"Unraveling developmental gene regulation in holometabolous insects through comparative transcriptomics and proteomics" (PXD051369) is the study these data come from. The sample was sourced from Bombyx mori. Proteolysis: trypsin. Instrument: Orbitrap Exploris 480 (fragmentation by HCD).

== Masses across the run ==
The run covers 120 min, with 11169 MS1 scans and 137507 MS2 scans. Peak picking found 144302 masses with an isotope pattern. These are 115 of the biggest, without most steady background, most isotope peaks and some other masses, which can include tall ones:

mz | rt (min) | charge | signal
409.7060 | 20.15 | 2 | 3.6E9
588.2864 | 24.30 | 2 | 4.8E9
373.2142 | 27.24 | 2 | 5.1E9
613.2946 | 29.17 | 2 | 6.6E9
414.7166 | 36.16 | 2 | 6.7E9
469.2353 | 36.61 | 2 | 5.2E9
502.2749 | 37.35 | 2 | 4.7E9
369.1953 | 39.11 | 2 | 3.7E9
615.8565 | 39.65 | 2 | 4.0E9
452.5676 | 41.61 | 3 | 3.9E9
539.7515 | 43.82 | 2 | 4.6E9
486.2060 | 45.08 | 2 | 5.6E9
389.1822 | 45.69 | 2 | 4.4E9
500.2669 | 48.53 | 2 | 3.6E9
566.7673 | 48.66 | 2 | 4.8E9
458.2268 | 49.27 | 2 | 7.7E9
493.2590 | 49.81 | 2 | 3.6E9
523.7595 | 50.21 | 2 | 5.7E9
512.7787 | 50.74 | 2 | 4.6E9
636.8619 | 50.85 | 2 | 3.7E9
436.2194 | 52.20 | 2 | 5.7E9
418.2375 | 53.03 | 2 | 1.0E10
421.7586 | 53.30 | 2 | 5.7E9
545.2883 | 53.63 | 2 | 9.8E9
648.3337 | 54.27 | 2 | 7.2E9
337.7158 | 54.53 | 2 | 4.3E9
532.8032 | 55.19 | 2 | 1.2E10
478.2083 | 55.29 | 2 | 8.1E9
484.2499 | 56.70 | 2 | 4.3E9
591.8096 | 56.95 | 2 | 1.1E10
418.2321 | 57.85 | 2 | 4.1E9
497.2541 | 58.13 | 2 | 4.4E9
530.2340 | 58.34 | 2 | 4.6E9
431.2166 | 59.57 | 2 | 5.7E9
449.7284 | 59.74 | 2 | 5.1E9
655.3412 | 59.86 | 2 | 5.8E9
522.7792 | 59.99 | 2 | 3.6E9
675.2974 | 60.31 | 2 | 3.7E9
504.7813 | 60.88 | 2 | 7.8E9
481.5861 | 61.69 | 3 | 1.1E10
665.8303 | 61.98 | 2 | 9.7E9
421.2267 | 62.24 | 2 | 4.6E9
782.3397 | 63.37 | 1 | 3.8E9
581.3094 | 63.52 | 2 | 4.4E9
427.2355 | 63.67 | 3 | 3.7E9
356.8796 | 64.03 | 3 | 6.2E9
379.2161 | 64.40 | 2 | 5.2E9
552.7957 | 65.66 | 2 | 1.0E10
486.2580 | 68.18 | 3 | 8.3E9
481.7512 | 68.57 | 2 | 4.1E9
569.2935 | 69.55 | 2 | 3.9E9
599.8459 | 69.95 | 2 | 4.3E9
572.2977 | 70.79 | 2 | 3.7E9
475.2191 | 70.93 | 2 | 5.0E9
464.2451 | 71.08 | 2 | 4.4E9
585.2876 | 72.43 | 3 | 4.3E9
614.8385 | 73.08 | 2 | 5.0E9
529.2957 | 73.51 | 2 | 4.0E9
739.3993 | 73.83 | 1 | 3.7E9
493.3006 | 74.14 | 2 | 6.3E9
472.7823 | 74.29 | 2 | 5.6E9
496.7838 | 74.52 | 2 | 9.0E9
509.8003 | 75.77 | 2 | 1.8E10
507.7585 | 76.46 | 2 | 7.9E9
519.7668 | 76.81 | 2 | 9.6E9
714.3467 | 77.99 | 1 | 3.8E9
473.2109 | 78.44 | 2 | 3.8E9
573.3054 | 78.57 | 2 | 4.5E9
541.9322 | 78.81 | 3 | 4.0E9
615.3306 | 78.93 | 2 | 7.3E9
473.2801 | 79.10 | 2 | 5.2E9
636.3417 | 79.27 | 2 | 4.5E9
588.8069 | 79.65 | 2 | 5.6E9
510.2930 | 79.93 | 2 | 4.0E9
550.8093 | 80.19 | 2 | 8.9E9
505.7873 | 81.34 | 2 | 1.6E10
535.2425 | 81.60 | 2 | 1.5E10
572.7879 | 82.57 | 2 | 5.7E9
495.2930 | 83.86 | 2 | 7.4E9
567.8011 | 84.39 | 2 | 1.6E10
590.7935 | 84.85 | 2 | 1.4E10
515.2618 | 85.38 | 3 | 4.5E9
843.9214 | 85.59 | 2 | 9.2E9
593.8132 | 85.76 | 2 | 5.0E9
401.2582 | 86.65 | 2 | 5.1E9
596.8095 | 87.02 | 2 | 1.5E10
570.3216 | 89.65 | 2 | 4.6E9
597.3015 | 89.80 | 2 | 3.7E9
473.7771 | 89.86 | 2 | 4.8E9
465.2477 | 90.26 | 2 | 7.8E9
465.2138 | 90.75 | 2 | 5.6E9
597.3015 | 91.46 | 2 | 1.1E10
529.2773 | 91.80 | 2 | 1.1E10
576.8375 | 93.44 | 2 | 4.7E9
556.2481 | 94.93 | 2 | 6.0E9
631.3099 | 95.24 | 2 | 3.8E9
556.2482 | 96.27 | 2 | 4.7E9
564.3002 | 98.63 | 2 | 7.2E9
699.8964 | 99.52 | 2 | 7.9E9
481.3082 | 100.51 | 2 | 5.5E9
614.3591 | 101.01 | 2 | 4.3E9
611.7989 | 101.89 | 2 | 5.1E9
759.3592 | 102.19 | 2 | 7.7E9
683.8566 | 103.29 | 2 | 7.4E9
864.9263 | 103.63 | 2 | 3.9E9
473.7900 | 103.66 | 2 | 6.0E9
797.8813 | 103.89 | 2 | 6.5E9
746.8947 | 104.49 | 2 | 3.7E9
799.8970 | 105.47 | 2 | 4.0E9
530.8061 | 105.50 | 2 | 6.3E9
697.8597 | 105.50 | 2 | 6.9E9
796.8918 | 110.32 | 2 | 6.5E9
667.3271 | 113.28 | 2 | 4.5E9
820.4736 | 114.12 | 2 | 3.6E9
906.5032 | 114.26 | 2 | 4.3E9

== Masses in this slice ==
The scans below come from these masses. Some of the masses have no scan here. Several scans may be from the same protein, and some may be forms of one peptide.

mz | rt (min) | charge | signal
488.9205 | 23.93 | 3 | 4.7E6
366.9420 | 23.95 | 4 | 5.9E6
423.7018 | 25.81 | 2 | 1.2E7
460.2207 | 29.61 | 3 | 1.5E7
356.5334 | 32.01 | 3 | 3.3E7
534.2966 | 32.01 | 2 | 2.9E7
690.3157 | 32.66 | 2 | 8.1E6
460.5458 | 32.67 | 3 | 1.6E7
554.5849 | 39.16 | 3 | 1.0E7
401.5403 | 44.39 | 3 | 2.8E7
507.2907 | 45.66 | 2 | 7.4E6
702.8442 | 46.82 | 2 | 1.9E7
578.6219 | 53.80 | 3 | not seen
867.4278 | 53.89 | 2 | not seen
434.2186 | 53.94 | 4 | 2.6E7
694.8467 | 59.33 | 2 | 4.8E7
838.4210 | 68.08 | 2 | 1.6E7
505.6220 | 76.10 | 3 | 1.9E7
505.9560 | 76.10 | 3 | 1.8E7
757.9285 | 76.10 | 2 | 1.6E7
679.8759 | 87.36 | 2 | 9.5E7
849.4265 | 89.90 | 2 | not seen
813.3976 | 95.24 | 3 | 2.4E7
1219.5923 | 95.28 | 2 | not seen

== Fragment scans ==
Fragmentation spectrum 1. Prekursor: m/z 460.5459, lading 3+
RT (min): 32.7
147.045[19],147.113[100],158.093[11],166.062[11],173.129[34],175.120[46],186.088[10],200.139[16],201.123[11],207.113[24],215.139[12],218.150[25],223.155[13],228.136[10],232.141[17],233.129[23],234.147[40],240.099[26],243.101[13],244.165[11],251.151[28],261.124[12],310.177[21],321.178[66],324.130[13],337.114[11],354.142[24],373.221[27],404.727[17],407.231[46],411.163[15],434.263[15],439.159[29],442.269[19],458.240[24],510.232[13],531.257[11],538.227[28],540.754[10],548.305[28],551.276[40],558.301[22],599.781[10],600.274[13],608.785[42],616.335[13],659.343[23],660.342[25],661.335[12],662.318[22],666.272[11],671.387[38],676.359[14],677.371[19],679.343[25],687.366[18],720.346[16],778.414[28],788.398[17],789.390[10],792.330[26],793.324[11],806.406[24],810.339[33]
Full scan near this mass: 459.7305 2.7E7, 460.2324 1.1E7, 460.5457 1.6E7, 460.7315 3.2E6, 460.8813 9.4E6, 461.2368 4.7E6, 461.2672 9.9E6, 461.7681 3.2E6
Possible identities: {"YN[Deamidated]GEHVQGSPYK": "98%"}
Protein: Filamin-A (A0A8R2R4G3)
Matched peaks: y1 = 147.113 | y2 = 310.177 | int. GEH = 324.130 | y3 = 407.231 | int. N[Deamidated]GEH = 439.159 | y8^2 = 458.240 | y11-H2O^2 = 599.781 | y11-NH3^2 = 600.274 | y11^2 = 608.785 | y6-H2O = 661.335 | y6-NH3 = 662.318 | y6 = 679.343 | y7 = 778.414

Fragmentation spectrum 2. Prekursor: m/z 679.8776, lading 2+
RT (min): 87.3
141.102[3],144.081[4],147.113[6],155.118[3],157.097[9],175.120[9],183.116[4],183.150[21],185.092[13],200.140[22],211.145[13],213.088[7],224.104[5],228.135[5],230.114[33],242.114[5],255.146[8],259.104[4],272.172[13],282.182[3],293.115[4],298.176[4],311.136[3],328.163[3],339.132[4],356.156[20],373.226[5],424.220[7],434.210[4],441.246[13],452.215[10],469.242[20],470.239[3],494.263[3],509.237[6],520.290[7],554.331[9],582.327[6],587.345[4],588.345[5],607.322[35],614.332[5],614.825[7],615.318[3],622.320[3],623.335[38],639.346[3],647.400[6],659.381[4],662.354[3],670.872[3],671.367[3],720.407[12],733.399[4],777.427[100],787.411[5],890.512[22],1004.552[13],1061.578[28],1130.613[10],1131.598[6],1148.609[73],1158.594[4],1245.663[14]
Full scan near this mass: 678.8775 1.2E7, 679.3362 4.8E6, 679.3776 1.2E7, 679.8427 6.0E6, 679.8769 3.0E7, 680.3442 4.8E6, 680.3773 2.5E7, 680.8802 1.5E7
Possible identities: {"LPSGNIGISFTPR": "99%"}
Protein: Filamin-A (A0A8R2R4G3)
Matched peaks: int. PS-CO = 157.097 | y1 = 175.120 | a2 = 183.150 | int. PS = 185.092 | int. NI-CO = 200.140 | b2 = 211.145 | int. PSG-H2O = 224.104 | int. NI = 228.135 | int. PSG = 242.114 | y2-NH3 = 255.146 | int. SGN = 259.104 | y2 = 272.172 | b3 = 298.176 | int. PSGN = 356.156 | a5 = 441.246 | b5-NH3 = 452.215 | b5 = 469.242 | y9-NH3^2 = 494.263 | y4 = 520.290 | a6 = 554.331 | b6 = 582.327 | y5 = 607.322 | y12-H2O^2 = 614.332 | y12-NH3^2 = 614.825 | b7-NH3 = 622.320 | y12^2 = 623.335 | b7 = 639.346 | prec-H2O^2 = 670.872 | prec-NH3^2 = 671.367 | y6 = 720.407 | y7 = 777.427 | y8 = 890.512 | y9 = 1004.552 | y10 = 1061.578 | y11 = 1148.609 | y12 = 1245.663

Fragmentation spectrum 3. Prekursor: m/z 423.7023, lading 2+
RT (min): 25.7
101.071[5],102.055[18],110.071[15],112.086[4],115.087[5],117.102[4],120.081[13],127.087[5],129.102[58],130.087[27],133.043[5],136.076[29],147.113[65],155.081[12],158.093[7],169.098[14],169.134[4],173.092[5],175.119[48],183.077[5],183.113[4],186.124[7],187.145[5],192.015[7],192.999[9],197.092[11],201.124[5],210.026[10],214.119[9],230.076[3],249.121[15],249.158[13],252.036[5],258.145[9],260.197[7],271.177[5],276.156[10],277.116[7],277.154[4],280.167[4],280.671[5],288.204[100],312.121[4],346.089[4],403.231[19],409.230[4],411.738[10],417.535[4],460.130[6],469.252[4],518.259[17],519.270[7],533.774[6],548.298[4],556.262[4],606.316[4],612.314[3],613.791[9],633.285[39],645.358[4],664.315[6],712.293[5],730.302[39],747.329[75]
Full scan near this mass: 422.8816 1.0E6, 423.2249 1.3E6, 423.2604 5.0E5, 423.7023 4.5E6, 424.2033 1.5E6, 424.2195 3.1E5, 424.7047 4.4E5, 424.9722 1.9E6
Possible identities: {"VNDDDIR": "99%"}
Protein: Filamin-A (A0A8R2R4G3)
Matched peaks: immonium R-NH3 = 112.086 | y1-NH3 = 158.093 | y1 = 175.119 | a2 = 186.124 | b2-NH3 = 197.092 | b2 = 214.119 | int. ND = 230.076 | y2-NH3 = 271.177 | y2 = 288.204 | b3-NH3 = 312.121 | int. DDD = 346.089 | y3 = 403.231 | int. NDDD = 460.130 | y4 = 518.259 | y5 = 633.285 | y6-NH3 = 730.302 | y6 = 747.329

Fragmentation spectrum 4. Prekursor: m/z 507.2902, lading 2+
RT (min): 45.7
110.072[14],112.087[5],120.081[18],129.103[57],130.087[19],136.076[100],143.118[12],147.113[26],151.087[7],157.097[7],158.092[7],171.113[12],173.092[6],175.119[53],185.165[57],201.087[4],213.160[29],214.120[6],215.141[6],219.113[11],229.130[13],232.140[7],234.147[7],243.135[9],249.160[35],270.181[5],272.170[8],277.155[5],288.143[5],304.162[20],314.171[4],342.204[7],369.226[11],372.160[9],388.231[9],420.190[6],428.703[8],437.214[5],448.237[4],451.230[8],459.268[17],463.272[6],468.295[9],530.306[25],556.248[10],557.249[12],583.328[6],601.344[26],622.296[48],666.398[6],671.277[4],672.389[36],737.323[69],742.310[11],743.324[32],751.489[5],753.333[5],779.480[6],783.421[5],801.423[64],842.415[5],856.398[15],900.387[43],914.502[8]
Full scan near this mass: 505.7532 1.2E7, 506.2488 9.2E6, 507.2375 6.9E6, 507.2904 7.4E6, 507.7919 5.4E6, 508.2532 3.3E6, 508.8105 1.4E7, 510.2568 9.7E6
Possible identities: {"VLEAAAAAAAR": "99%"}
Protein: Conserved oligomeric Golgi complex subunit 4 (A0A8R2LUP7)
Matched peaks: immonium R-NH3 = 112.087 | y1-NH3 = 158.092 | y1 = 175.119 | a2 = 185.165 | b2 = 213.160 | int. AAA = 214.120 | y2-NH3 = 229.130 | int. LEA = 314.171 | b3 = 342.204 | y4 = 388.231 | y5 = 459.268 | y6 = 530.306 | y7 = 601.344 | y9 = 801.423 | y10 = 914.502
Looks chimeric with: IYDGQFDR, 2+, precursor 507.24. Ions: b2 = 277.155 | y3 = 437.214 | y5 = 622.296 | y6 = 737.323 | y7 = 900.387

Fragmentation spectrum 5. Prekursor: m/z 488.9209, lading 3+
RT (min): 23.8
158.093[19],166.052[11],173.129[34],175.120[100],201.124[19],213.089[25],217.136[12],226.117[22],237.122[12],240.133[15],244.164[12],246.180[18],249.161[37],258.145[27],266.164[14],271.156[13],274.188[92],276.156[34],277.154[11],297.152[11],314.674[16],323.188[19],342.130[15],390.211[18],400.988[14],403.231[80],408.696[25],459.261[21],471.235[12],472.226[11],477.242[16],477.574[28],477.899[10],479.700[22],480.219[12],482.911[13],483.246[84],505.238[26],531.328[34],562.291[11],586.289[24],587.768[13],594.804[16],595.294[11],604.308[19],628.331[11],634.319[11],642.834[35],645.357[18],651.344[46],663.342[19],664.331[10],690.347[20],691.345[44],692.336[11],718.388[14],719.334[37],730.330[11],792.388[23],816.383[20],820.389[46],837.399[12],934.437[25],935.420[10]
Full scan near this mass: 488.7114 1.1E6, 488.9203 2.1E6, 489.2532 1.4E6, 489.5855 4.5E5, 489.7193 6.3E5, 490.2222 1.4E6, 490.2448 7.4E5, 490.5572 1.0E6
Possible identities: {"YLREEENKEVR": "99%"}
Protein: MICOS complex subunit (A0A8R2AKI0)
Matched peaks: y1-NH3 = 158.093 | y1 = 175.120 | int. KE-H2O = 240.133 | a2 = 249.161 | int. KE = 258.145 | y4^2 = 266.164 | y2 = 274.188 | b2 = 277.154 | y5-NH3^2 = 314.674 | y5^2 = 323.188 | y3 = 403.231 | prec-H2O^3 = 482.911 | prec-NH3^3 = 483.246 | y4 = 531.328 | b4 = 562.291 | y9-NH3^2 = 586.289 | b9-NH3^2 = 587.768 | y9^2 = 594.804 | y5-NH3 = 628.331 | y10-NH3^2 = 642.834 | y5 = 645.357 | y10^2 = 651.344 | b5 = 691.345 | a6 = 792.388 | b6 = 820.389 | b7 = 934.437
Looks chimeric with: C[Carbamidomethyl]PDVDTNR, 2+, precursor 488.71. Ions: y3 = 390.211 | y4 = 505.238 | y5 = 604.308 | y6 = 719.334 | y7 = 816.383

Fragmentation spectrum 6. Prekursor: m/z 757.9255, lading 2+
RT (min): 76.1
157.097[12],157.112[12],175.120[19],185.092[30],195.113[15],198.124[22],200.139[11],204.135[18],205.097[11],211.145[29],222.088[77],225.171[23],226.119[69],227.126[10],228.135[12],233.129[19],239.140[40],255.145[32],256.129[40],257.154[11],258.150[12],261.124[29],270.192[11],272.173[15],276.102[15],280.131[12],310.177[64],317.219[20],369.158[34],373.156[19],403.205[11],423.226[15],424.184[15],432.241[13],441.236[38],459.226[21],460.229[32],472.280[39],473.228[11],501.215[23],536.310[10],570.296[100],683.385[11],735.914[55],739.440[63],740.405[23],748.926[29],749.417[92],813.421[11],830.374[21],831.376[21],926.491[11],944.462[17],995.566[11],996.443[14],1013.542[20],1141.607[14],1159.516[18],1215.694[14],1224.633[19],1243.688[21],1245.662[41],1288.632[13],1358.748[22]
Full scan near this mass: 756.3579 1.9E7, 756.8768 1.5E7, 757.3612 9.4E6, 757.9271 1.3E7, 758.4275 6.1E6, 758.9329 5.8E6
Against scan 2, this peptide measures about 156.10 Da heavier. Shared peaks include scan 2's y1, y2 and y12.
Possible identities: {"RLPSGNIGISFTPR": "90%"}
Protein: Filamin-A (A0A8R2R4G3)
Matched peaks: y1 = 175.120 | y2-NH3 = 255.145 | b2 = 270.192 | y2 = 272.173 | prec-H2O^2 = 748.926 | prec-NH3^2 = 749.417 | b10 = 995.566 | a12 = 1215.694 | b12 = 1243.688 | y12 = 1245.662 | y13 = 1358.748

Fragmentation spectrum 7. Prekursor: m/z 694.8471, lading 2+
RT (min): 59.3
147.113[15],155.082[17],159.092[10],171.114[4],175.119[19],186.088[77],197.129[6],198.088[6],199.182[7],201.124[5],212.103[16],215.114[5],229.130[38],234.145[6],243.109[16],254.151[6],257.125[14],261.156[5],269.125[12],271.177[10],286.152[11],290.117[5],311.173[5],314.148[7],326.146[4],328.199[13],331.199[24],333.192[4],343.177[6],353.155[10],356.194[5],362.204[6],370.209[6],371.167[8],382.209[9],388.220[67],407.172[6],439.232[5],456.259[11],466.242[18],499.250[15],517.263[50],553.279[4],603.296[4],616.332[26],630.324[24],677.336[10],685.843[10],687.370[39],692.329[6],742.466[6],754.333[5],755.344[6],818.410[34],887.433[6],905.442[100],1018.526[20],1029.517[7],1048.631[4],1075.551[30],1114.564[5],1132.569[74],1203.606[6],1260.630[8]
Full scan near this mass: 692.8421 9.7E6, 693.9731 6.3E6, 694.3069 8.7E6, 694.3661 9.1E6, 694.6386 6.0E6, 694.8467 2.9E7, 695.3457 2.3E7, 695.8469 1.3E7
Possible identities: {"GAGAGGLSMAVEGPSK": "99%"}
Protein: Filamin-A (A0A8R2R4G3)
Matched peaks: y1 = 147.113 | int. GP = 155.082 | int. GL = 171.114 | b3 = 186.088 | int. LS = 201.124 | a4 = 229.130 | y2 = 234.145 | int. GAGG = 243.109 | b4 = 257.125 | a5 = 286.152 | int. SMA = 290.117 | b5 = 314.148 | y3 = 331.199 | b6-H2O = 353.155 | y4-H2O = 370.209 | b6 = 371.167 | y4 = 388.220 | b7-H2O = 466.242 | y5-H2O = 499.250 | y5 = 517.263 | b8-H2O = 553.279 | y6 = 616.332 | prec-H2O^2 = 685.843 | y7 = 687.370 | y8 = 818.410 | y9-H2O = 887.433 | y9 = 905.442 | y10 = 1018.526 | y11 = 1075.551 | y12-H2O = 1114.564 | y12 = 1132.569 | y13 = 1203.606 | y14 = 1260.630

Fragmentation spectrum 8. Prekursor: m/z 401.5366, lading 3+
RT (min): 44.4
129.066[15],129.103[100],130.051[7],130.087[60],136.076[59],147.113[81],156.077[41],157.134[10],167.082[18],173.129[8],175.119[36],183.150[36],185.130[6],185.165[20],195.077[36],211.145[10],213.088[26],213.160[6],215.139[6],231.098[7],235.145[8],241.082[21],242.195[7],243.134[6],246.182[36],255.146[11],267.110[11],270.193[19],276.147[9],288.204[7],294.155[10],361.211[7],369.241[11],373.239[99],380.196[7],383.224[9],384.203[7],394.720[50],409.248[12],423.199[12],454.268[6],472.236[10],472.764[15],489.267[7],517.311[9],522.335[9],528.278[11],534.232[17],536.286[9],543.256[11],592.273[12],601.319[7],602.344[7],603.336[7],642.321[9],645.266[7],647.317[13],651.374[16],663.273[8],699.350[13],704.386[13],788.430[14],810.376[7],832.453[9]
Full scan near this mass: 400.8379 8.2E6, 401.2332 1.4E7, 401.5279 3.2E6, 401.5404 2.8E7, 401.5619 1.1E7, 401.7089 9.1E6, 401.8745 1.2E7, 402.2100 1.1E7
Possible identities: {"EEGVHELYVK": "90%"}
Protein: Filamin-A (A0A8R2R4G3)
Matched peaks: y1-H2O = 129.103 | y1-NH3 = 130.087 | immonium Y = 136.076 | y1 = 147.113 | a2 = 231.098 | b2-H2O = 241.082 | y2 = 246.182 | int. GVH = 294.155 | int. HEL = 380.196 | y6^2 = 394.720 | y3 = 409.248 | int. EGVH = 423.199 | y8^2 = 472.764 | y4 = 522.335 | y9-H2O^2 = 528.278 | b5-H2O = 534.232 | int. HELY = 543.256 | y5 = 651.374 | b6-H2O = 663.273 | y6 = 788.430

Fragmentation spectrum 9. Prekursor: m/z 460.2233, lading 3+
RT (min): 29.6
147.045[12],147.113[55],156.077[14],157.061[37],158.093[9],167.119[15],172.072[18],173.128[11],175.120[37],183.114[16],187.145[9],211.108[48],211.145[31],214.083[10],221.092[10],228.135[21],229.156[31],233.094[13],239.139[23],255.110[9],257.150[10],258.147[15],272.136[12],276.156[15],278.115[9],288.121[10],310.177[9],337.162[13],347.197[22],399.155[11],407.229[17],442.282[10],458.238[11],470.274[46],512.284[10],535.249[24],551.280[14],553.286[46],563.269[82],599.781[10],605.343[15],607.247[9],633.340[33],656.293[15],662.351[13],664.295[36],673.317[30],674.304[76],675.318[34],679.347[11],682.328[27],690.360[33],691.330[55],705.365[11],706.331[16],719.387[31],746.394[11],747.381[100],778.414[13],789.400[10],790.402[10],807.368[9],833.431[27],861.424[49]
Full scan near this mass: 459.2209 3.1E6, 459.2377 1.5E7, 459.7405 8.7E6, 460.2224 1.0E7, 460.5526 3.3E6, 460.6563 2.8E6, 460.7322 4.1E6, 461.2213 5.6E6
Against scan 1, this peptide measures about 0.97 Da lighter. The peaks in common include that scan's y1, y2, y3, y6, y7 and y8^2.
Possible identities: {"YNGEHVQGSPYK": "75%"}
Protein: Filamin-A (A0A8R2R4G3), if the peptide is right
Matched peaks: y1 = 147.113 | b2 = 278.115 | y2 = 310.177 | y3 = 407.229 | y8^2 = 458.238 | b10^2 = 535.249 | y5 = 551.280 | y11-NH3^2 = 599.781 | y6 = 679.347 | y7 = 778.414

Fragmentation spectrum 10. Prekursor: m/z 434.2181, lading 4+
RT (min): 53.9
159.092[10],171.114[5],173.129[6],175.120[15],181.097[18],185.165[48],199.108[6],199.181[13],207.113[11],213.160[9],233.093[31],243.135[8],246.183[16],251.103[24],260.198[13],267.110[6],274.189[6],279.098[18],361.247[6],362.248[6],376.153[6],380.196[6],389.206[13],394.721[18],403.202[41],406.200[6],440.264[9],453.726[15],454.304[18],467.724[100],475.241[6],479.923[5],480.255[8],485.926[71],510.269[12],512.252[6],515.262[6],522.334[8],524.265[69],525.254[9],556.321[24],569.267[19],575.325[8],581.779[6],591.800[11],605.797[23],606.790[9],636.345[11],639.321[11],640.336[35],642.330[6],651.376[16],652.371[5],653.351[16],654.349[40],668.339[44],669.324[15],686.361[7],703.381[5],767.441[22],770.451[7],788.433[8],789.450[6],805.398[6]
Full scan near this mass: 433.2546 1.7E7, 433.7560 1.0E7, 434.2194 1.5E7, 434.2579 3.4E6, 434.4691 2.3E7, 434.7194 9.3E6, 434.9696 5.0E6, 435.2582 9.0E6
Relative to scan 8, the neutral mass is about 531.26 Da heavier. The peaks in common include that scan's y2, y4, y5, y6 and y6^2.
Possible identities: {"YDPREEGVHELYVK": "98%"}
Protein: Filamin-A (A0A8R2R4G3)
Matched peaks: y2 = 246.183 | a2 = 251.103 | b2 = 279.098 | b3 = 376.153 | int. HEL = 380.196 | y6^2 = 394.721 | int. ELY = 406.200 | y12^3 = 485.926 | int. PREE = 512.252 | y4 = 522.334 | y13^3 = 524.265 | int. PREEG = 569.267 | y5 = 651.376 | int. PREEGV = 668.339 | y6 = 788.433

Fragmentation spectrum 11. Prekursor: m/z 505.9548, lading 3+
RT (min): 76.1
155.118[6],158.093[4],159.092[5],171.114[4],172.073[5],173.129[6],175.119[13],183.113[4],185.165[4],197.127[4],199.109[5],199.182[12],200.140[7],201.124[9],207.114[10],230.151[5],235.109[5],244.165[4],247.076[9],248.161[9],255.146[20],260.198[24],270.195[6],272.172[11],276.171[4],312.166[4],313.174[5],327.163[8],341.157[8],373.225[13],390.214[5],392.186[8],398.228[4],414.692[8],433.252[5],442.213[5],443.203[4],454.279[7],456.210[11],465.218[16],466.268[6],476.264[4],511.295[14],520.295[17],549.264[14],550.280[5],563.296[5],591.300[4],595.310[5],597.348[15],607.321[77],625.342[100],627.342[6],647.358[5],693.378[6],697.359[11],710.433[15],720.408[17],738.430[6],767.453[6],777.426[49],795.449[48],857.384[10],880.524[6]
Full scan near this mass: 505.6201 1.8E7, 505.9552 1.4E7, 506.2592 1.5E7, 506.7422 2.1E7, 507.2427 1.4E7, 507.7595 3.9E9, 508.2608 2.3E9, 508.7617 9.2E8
Possible identities: {"RLPSGNIGISFTPR via the M+1 peak": "99%"}
Protein: Filamin-A (A0A8R2R4G3)
Matched peaks: y1-NH3 = 158.093 | int. IG = 171.114 | int. GN = 172.073 | int. IS-CO = 173.129 | y1 = 175.119 | int. IS-H2O = 183.113 | int. TP = 199.109 | int. IS = 201.124 | int. SF-CO = 207.114 | int. SF = 235.109 | y2-NH3 = 255.146 | b2 = 270.195 | y2 = 272.172 | b6^2 = 313.174 | y3 = 373.225 | b8^2 = 398.228 | b4 = 454.279 | b5 = 511.295 | y4 = 520.295 | a6 = 597.348 | y5 = 607.321 | b6 = 625.342 | a7 = 710.433 | y6 = 720.408 | b7 = 738.430 | a8 = 767.453 | y7 = 777.426 | b8 = 795.449

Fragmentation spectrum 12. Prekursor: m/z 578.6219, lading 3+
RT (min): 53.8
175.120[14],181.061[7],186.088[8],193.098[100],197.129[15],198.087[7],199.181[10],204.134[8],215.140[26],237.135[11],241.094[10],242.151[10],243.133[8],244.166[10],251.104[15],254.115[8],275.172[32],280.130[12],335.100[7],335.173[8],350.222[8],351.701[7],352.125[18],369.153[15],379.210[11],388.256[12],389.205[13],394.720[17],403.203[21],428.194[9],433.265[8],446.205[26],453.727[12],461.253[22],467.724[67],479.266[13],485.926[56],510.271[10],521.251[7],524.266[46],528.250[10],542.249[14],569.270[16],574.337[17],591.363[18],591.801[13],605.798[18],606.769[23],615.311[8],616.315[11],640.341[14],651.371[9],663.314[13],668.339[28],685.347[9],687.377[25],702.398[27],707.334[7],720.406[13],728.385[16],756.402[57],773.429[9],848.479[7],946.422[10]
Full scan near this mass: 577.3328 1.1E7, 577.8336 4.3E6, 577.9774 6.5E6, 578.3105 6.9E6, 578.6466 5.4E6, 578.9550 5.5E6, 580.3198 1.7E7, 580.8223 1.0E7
Same neutral mass as scan 10, at another charge and at about the same time. The peaks in common include that scan's y5, y6^2, y12^3 and y13^3.
Possible identities: {"YDPREEGVHELYVK": "90%"}
Protein: Filamin-A (A0A8R2R4G3)
Matched peaks: a2 = 251.104 | y6^2 = 394.720 | y12^3 = 485.926 | y13^3 = 524.266 | b9^2 = 542.249 | b10^2 = 606.769 | y5 = 651.371 | b11^2 = 663.314 | y12^2 = 728.385 | b8 = 946.422

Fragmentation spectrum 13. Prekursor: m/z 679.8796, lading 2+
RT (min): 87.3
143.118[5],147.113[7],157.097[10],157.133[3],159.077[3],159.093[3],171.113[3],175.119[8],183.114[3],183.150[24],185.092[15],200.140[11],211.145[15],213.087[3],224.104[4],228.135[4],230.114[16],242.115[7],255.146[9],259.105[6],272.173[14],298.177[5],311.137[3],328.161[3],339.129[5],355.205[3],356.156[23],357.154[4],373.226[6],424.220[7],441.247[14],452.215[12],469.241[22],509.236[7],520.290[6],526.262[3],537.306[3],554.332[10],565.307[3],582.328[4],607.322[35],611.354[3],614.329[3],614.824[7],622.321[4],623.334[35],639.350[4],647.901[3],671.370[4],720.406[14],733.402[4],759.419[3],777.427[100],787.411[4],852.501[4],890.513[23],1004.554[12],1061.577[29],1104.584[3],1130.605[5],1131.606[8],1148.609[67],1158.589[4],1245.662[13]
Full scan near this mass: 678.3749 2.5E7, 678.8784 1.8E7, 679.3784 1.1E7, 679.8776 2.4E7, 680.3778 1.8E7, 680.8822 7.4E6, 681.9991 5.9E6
Same precursor as scan 2 and at about the same time. The peaks in common include that scan's y6, y7, y8, y9, y10, y11, y12 and y12^2.
Possible identities: {"LPSGNIGISFTPR": "90%"}
Protein: Filamin-A (A0A8R2R4G3)
Matched peaks: int. IG-CO = 143.118 | int. PS-CO = 157.097 | int. IG = 171.113 | y1 = 175.119 | a2 = 183.150 | int. PS = 185.092 | int. NI-CO = 200.140 | b2 = 211.145 | int. PSG-H2O = 224.104 | int. NI = 228.135 | int. PSG = 242.115 | y2-NH3 = 255.146 | int. SGN = 259.105 | y2 = 272.173 | b3 = 298.177 | int. PSGN = 356.156 | a5 = 441.247 | b5-NH3 = 452.215 | b5 = 469.241 | y4 = 520.290 | int. PSGNIG = 526.262 | a6 = 554.332 | b6 = 582.328 | y5 = 607.322 | a7 = 611.354 | y12-H2O^2 = 614.329 | y12-NH3^2 = 614.824 | b7-NH3 = 622.321 | y12^2 = 623.334 | b7 = 639.350 | prec-NH3^2 = 671.370 | y6 = 720.406 | y7-H2O = 759.419 | y7 = 777.427 | y8 = 890.513 | y9 = 1004.554 | y10 = 1061.577 | y11-H2O = 1130.605 | y11 = 1148.609 | y12 = 1245.662

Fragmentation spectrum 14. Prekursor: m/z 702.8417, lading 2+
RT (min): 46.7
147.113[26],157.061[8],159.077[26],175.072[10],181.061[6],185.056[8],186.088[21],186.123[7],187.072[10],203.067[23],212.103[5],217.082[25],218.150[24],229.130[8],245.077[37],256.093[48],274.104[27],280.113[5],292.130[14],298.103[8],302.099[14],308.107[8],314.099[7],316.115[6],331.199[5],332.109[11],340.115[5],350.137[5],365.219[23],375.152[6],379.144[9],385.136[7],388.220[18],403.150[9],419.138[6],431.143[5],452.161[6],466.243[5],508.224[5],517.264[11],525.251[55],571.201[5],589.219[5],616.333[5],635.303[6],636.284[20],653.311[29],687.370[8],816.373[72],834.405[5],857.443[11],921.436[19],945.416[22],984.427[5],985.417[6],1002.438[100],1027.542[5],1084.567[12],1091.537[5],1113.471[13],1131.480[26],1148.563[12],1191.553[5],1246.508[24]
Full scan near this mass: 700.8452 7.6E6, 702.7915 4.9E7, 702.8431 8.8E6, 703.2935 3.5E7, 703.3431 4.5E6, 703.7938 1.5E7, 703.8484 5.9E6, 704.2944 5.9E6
Compared with scan 7, this peptide measures about 15.99 Da heavier. Recurring here: scan 7's b3, y1, y3, y4, y5, y6 and y7. Moved by the same mass: scan 7's y8 to 834.405, y9 to 921.436, y11 to 1091.537, y12 to 1148.563.
Possible identities: {"GAGAGGLSM[Oxidation]AVEGPSK": "90%"}
Protein: Filamin-A (A0A8R2R4G3)
Matched peaks: y1 = 147.113 | b3 = 186.088 | y3 = 331.199 | y4 = 388.220 | b7-H2O = 466.243 | y5 = 517.264 | y6 = 616.333 | y7 = 687.370 | y8 = 834.405 | y9-CH4SO = 857.443 | y9 = 921.436 | y11-CH4SO = 1027.542 | y12-CH4SO = 1084.567 | y11 = 1091.537 | y12 = 1148.563
Looks chimeric with: ASDEGEYQC[Carbamidomethyl]FAK, 2+, precursor 702.79. Ions: b2 = 159.077 | y2 = 218.150 | b3 = 274.104 | y3 = 365.219 | b4 = 403.150 | y4 = 525.251 | y5 = 653.311 | y6 = 816.373 | y7 = 945.416 | y8 = 1002.438 | y9 = 1131.480 | y10 = 1246.508

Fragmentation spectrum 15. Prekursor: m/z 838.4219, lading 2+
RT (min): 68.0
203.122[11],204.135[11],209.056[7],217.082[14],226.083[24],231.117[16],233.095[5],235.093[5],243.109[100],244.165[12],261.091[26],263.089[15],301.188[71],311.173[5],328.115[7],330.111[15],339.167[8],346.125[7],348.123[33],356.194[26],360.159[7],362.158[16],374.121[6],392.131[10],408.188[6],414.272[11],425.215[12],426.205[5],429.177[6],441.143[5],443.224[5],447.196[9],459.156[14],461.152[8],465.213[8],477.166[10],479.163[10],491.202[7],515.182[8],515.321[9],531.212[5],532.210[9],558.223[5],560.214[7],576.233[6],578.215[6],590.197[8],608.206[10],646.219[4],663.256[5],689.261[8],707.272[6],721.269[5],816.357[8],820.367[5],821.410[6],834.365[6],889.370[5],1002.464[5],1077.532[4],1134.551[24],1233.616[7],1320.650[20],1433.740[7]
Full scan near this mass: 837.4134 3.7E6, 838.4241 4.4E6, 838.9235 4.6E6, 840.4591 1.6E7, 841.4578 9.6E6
Possible identities: {"NQISVGSC[Carbamidomethyl]SEVTLPGK": "99%"}
Protein: Filamin-A (A0A8R2R4G3)
Matched peaks: y2 = 204.135 | int. SE = 217.082 | b2-NH3 = 226.083 | b2 = 243.109 | y3 = 301.188 | b3-NH3 = 339.167 | b3 = 356.194 | y4 = 414.272 | b4-H2O = 425.215 | b4 = 443.224 | y5 = 515.321 | y10 = 1077.532 | y11 = 1134.551 | y12 = 1233.616 | y13 = 1320.650 | y14 = 1433.740

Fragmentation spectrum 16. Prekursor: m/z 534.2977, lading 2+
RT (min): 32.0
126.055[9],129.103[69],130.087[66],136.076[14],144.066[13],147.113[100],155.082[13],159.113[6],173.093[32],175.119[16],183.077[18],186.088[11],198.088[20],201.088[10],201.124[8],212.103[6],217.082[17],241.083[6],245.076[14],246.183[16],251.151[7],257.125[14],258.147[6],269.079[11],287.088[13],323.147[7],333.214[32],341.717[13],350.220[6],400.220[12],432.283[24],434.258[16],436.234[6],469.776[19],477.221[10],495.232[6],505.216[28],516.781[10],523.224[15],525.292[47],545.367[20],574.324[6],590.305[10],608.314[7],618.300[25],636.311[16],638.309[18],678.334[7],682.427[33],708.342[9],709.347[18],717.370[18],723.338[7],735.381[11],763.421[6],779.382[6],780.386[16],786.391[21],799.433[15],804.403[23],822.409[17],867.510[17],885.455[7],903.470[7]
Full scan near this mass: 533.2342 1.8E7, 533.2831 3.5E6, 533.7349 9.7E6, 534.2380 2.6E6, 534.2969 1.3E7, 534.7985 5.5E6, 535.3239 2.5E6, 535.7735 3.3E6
Possible identities: {"EAGQHIVSVK": "99%"}
Protein: Filamin-A (A0A8R2R4G3)
Matched peaks: y1-H2O = 129.103 | y1-NH3 = 130.087 | y1 = 147.113 | a2 = 173.093 | b2-H2O = 183.077 | int. GQ = 186.088 | b2 = 201.088 | y2 = 246.183 | int. HI = 251.151 | int. AGQ = 257.125 | int. GQH = 323.147 | y3 = 333.214 | y6^2 = 341.717 | int. HIV = 350.220 | y4 = 432.283 | y8^2 = 434.258 | int. GQHI = 436.234 | y9^2 = 469.776 | a5 = 495.232 | b5-H2O = 505.216 | b5 = 523.224 | prec-H2O^2 = 525.292 | y5 = 545.367 | a6 = 608.314 | b6-H2O = 618.300 | b6 = 636.311 | y6 = 682.427 | b7-H2O = 717.370 | b7 = 735.381 | b8-H2O = 804.403 | b8 = 822.409 | y8 = 867.510 | b9-H2O = 903.470

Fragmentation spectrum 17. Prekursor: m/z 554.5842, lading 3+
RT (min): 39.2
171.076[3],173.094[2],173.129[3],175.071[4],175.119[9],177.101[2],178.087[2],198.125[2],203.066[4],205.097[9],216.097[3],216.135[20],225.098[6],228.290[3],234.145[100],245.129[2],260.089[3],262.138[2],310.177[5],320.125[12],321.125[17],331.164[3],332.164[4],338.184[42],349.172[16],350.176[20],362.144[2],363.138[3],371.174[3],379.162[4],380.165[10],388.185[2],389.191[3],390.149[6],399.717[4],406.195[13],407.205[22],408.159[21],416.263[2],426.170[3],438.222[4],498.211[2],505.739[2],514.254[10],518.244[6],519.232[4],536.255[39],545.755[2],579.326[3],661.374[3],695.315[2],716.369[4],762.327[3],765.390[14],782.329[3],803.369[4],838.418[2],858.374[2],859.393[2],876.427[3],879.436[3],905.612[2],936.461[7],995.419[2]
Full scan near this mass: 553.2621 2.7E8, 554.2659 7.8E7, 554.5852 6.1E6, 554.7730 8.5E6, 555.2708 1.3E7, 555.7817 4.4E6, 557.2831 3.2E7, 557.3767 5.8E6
Possible identities: {"HSIQDNYHEFQDK via the M+1 peak": "35%"}
Protein: MICOS complex subunit (A0A8R2AKI0), if the peptide is right
Matched peaks: b2 = 225.098 | y2 = 262.138 | b3 = 338.184 | b8^2 = 498.211 | b6 = 695.315 | y12^2 = 762.327 | y6 = 803.369 | b7 = 858.374 | b8 = 995.419

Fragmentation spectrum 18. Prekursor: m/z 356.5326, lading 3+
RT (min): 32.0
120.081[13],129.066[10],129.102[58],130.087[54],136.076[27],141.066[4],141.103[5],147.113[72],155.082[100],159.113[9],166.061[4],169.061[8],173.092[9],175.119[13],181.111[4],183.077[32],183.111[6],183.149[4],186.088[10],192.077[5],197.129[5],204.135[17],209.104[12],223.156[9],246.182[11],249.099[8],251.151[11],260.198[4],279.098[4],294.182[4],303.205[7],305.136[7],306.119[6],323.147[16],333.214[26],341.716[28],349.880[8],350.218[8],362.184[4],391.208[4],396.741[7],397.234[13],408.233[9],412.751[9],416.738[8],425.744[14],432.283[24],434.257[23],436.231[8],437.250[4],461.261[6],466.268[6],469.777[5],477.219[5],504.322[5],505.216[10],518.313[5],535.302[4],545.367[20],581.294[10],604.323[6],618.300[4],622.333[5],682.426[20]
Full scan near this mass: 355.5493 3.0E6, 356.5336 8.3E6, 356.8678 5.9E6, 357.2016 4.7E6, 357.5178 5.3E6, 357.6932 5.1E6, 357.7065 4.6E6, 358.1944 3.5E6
Same neutral mass as scan 16, in a different charge state and at about the same time. Recurring here: scan 16's y2, y3, y4, y5, y6, y6^2, y8^2 and y9^2.
Possible identities: {"EAGQHIVSVK": "99%"}
Protein: Filamin-A (A0A8R2R4G3)
Matched peaks: int. AG = 129.066 | y1-H2O = 129.102 | y1-NH3 = 130.087 | y1 = 147.113 | a2 = 173.092 | b2-H2O = 183.077 | int. GQ = 186.088 | int. HI-CO = 223.156 | y2 = 246.182 | int. HI = 251.151 | int. GQH = 323.147 | y3 = 333.214 | y6^2 = 341.716 | int. HIV = 350.218 | y7-H2O^2 = 396.741 | y7-NH3^2 = 397.234 | y8-NH3^2 = 425.744 | y4 = 432.283 | y8^2 = 434.257 | int. GQHI = 436.231 | int. HIVS = 437.250 | y9-NH3^2 = 461.261 | y9^2 = 469.777 | b5-H2O = 505.216 | y5 = 545.367 | b6-H2O = 618.300 | y6 = 682.426

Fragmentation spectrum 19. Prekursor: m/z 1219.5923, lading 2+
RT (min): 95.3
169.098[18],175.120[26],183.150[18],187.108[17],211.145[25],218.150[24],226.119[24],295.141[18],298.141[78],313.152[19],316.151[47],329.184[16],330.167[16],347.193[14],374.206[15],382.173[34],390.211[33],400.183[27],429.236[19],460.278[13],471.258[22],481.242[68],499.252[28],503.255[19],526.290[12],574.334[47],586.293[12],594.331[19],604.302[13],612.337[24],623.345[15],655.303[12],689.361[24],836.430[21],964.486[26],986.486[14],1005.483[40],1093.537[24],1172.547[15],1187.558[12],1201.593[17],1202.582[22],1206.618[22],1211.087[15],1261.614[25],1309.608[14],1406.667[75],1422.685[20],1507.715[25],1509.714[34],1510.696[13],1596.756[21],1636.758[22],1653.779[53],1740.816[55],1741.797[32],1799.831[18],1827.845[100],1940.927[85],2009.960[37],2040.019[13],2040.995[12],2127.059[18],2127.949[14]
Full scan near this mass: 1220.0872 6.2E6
Possible identities: {"VSELPLYETPHADYAEYLEAK": "99%"}
Protein: MICOS complex subunit (A0A8R2AKI0)
Matched peaks: b2-H2O = 169.098 | b2 = 187.108 | y2 = 218.150 | b3-H2O = 298.141 | b3 = 316.151 | y3-H2O = 329.184 | y3-NH3 = 330.167 | y3 = 347.193 | int. PLY = 374.206 | b4 = 429.236 | y4 = 460.278 | int. PLYE = 503.255 | b5 = 526.290 | int. PLYET = 604.302 | y5 = 623.345 | y11^2 = 655.303 | y8 = 986.486 | y17^2 = 1005.483 | y10 = 1172.547 | prec-NH3^2 = 1211.087 | y11 = 1309.608 | y12 = 1406.667 | y13 = 1507.715 | y14 = 1636.758 | y15 = 1799.831 | y17 = 2009.960

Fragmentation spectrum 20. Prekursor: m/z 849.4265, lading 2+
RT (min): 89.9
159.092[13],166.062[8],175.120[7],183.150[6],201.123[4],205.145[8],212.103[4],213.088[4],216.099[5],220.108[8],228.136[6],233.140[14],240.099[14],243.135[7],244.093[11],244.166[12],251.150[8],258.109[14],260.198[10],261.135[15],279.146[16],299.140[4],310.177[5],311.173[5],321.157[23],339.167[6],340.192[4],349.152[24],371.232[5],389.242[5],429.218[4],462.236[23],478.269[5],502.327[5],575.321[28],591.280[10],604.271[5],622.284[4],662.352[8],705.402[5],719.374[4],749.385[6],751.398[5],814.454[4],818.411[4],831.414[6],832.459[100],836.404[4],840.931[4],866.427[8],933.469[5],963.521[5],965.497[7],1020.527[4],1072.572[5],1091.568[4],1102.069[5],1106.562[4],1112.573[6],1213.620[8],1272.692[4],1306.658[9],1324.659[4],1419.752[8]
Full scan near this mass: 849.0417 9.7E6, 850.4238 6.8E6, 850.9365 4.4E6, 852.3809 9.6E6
Possible identities: {"EQVQTFVDQTDFIK": "90%"}
Protein: MICOS complex subunit (A0A8R2AKI0)
Matched peaks: b2-H2O = 240.099 | b2 = 258.109 | y2 = 260.198 | b3-H2O = 339.167 | y6 = 751.398 | y7 = 866.427 | y8 = 965.497 | y9 = 1112.573 | y10 = 1213.620 | y11-NH3 = 1324.659

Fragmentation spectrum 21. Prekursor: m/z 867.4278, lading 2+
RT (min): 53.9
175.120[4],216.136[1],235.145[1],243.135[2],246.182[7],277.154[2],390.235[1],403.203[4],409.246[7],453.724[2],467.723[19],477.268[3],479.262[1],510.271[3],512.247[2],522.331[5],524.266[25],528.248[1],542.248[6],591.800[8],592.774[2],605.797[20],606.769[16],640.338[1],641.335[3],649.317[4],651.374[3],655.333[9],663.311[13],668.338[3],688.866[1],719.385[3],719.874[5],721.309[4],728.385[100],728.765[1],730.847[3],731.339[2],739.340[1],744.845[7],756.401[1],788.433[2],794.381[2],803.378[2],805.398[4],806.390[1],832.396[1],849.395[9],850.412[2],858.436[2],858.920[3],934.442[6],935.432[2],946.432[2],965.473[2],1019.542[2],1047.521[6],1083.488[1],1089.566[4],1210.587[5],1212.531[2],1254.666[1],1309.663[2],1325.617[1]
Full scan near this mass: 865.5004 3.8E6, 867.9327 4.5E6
Same neutral mass as scan 10, at another charge and at about the same time. The peaks in common include scan 10's y2, y4, y5 and y6.
Possible identities: {"YDPREEGVHELYVK": "99%"}
Protein: Filamin-A (A0A8R2R4G3)
Matched peaks: int. EL = 243.135 | y2 = 246.182 | int. LY = 277.154 | y3 = 409.246 | int. VHEL = 479.262 | int. PREE = 512.247 | y4 = 522.331 | b9^2 = 542.248 | b10^2 = 606.769 | y5 = 651.374 | b11^2 = 663.311 | int. PREEGV = 668.338 | y12-H2O^2 = 719.385 | y12-NH3^2 = 719.874 | y12^2 = 728.385 | b12^2 = 744.845 | y6 = 788.433 | b13^2 = 794.381 | prec-NH3^2 = 858.920 | b8 = 946.432 | b9 = 1083.488 | b10 = 1212.531 | b11 = 1325.617

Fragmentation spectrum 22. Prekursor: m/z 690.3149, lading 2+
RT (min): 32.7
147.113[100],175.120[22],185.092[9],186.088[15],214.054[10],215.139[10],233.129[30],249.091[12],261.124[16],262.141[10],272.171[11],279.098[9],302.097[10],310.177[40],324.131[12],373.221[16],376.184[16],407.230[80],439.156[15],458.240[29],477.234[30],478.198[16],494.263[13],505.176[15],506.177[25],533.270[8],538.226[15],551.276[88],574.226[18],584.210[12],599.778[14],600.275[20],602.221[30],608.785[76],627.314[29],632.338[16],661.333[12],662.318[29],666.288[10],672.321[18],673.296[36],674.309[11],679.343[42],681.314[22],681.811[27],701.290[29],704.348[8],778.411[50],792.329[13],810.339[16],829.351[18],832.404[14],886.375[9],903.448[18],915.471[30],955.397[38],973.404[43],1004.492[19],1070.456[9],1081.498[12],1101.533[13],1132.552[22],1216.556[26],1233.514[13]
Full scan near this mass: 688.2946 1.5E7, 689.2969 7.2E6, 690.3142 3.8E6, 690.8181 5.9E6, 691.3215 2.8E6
The same neutral mass as scan 1, in a different charge state and at about the same time. The peaks in common include that scan's y1, y2, y3, y6, y7, y8^2 and y11^2.
Possible identities: {"YN[Deamidated]GEHVQGSPYK": "99%"}
Protein: Filamin-A (A0A8R2R4G3)
Matched peaks: y1 = 147.113 | int. SP = 185.092 | int. QG = 186.088 | int. PY-CO = 233.129 | int. PY = 261.124 | b2 = 279.098 | int. N[Deamidated]GE = 302.097 | y2 = 310.177 | int. GEH = 324.131 | y3 = 407.230 | int. N[Deamidated]GEH = 439.156 | y8^2 = 458.240 | y4-NH3 = 477.234 | b9-H2O^2 = 478.198 | y4 = 494.263 | y5-H2O = 533.270 | a5 = 574.226 | b5-H2O = 584.210 | y11-H2O^2 = 599.778 | y11-NH3^2 = 600.275 | b5 = 602.221 | y11^2 = 608.785 | y6-H2O = 661.333 | y6-NH3 = 662.318 | a6 = 673.296 | y6 = 679.343 | prec-H2O^2 = 681.314 | prec-H2O^2 13C = 681.811 | b6 = 701.290 | y7 = 778.411 | b7 = 829.351 | b8 = 886.375 | y8 = 915.471 | b9-H2O = 955.397 | b9 = 973.404 | b10 = 1070.456 | y10 = 1101.533 | y11 = 1216.556 | b11 = 1233.514

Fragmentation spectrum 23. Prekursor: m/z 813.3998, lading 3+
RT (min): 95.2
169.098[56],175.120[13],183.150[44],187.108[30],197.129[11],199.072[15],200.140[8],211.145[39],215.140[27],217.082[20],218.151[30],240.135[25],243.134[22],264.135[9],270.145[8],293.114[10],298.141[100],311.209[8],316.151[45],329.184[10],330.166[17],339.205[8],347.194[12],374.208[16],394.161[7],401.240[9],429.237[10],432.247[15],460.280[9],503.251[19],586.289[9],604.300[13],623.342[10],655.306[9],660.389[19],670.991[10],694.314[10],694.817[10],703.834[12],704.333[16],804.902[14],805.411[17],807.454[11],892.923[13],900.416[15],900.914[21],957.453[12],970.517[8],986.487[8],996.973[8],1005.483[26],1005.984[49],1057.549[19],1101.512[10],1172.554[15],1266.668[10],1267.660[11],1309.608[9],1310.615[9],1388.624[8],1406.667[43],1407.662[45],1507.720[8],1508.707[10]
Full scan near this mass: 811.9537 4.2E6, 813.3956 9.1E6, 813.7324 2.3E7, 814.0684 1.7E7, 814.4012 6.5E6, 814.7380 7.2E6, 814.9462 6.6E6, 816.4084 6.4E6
Same neutral mass as scan 19, at another charge and at about the same time. Shared peaks include that scan's y5, y8, y10, y11, y11^2, y12, y13 and y17^2.
Possible identities: {"VSELPLYETPHADYAEYLEAK": "99%"}
Protein: MICOS complex subunit (A0A8R2AKI0)
Matched peaks: b2-H2O = 169.098 | int. LP-CO = 183.150 | b2 = 187.108 | int. SE-H2O = 199.072 | y2-H2O = 200.140 | int. LP = 211.145 | int. EL-CO = 215.140 | int. SE = 217.082 | y2 = 218.151 | int. EL = 243.134 | int. YE = 293.114 | b3-H2O = 298.141 | b3 = 316.151 | y3-H2O = 329.184 | y3-NH3 = 330.166 | y3 = 347.194 | int. PLY = 374.208 | int. YET = 394.161 | a4 = 401.240 | b4 = 429.237 | y4 = 460.280 | int. PLYE = 503.251 | int. PLYET = 604.300 | y5 = 623.342 | y11^2 = 655.306 | y12^2 = 703.834 | y12^2 13C = 704.333 | y7-H2O = 805.411 | y15^2 = 900.416 | y15^2 13C = 900.914 | y8 = 986.487 | y17-NH3^2 = 996.973 | y17^2 = 1005.483 | y17^2 13C = 1005.984 | y9 = 1101.512 | y10 = 1172.554 | y11 = 1309.608 | y11 13C = 1310.615 | y12 = 1406.667 | y12 13C = 1407.662 | y13 = 1507.720

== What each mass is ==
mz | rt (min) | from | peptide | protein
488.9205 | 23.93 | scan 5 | YLREEENKEVR | MICOS complex subunit (A0A8R2AKI0)
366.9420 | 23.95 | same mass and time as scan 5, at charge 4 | YLREEENKEVR | MICOS complex subunit (A0A8R2AKI0)
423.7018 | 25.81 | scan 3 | VNDDDIR | Filamin-A (A0A8R2R4G3)
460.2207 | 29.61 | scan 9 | YNGEHVQGSPYK (uncertain) | Filamin-A (A0A8R2R4G3), if the peptide is right
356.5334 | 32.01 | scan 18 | EAGQHIVSVK | Filamin-A (A0A8R2R4G3)
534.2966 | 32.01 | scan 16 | EAGQHIVSVK | Filamin-A (A0A8R2R4G3)
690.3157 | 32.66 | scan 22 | YN[Deamidated]GEHVQGSPYK | Filamin-A (A0A8R2R4G3)
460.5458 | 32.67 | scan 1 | YN[Deamidated]GEHVQGSPYK | Filamin-A (A0A8R2R4G3)
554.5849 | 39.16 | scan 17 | HSIQDNYHEFQDK via the M+1 peak (only a guess) | MICOS complex subunit (A0A8R2AKI0), if the peptide is right
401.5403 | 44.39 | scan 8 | EEGVHELYVK | Filamin-A (A0A8R2R4G3)
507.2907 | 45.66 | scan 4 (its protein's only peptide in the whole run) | VLEAAAAAAAR | Conserved oligomeric Golgi complex subunit 4 (A0A8R2LUP7) (rests on one peptide)
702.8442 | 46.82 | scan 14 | GAGAGGLSM[Oxidation]AVEGPSK | Filamin-A (A0A8R2R4G3)
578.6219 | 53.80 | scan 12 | YDPREEGVHELYVK | Filamin-A (A0A8R2R4G3)
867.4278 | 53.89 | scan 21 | YDPREEGVHELYVK | Filamin-A (A0A8R2R4G3)
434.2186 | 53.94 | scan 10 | YDPREEGVHELYVK | Filamin-A (A0A8R2R4G3)
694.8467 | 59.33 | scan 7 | GAGAGGLSMAVEGPSK | Filamin-A (A0A8R2R4G3)
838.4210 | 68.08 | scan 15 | NQISVGSC[Carbamidomethyl]SEVTLPGK | Filamin-A (A0A8R2R4G3)
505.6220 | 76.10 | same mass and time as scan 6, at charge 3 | RLPSGNIGISFTPR | Filamin-A (A0A8R2R4G3)
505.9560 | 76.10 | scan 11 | RLPSGNIGISFTPR via the M+1 peak | Filamin-A (A0A8R2R4G3)
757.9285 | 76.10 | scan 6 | RLPSGNIGISFTPR | Filamin-A (A0A8R2R4G3)
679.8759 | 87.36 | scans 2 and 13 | LPSGNIGISFTPR | Filamin-A (A0A8R2R4G3)
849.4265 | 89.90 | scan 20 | EQVQTFVDQTDFIK | MICOS complex subunit (A0A8R2AKI0)
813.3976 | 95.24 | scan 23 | VSELPLYETPHADYAEYLEAK | MICOS complex subunit (A0A8R2AKI0)
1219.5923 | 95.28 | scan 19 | VSELPLYETPHADYAEYLEAK | MICOS complex subunit (A0A8R2AKI0)

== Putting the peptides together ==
- Scans 1, 2, 3, 6, 7, 8, 10, 11, 12, 13, 14, 15, 16, 18, 21 and 22: 9 peptides of Filamin-A (A0A8R2R4G3). These scans cover residues 109-134, 169-184, 237-259 and 279-302 of its 923 residues. Scan 9 may belong here too.
- Scans 5, 19, 20 and 23: 3 peptides of MICOS complex subunit (A0A8R2AKI0). These scans cover residues 41-61, 83-96 and 116-126 of its 250 residues. Scan 17 may belong here too.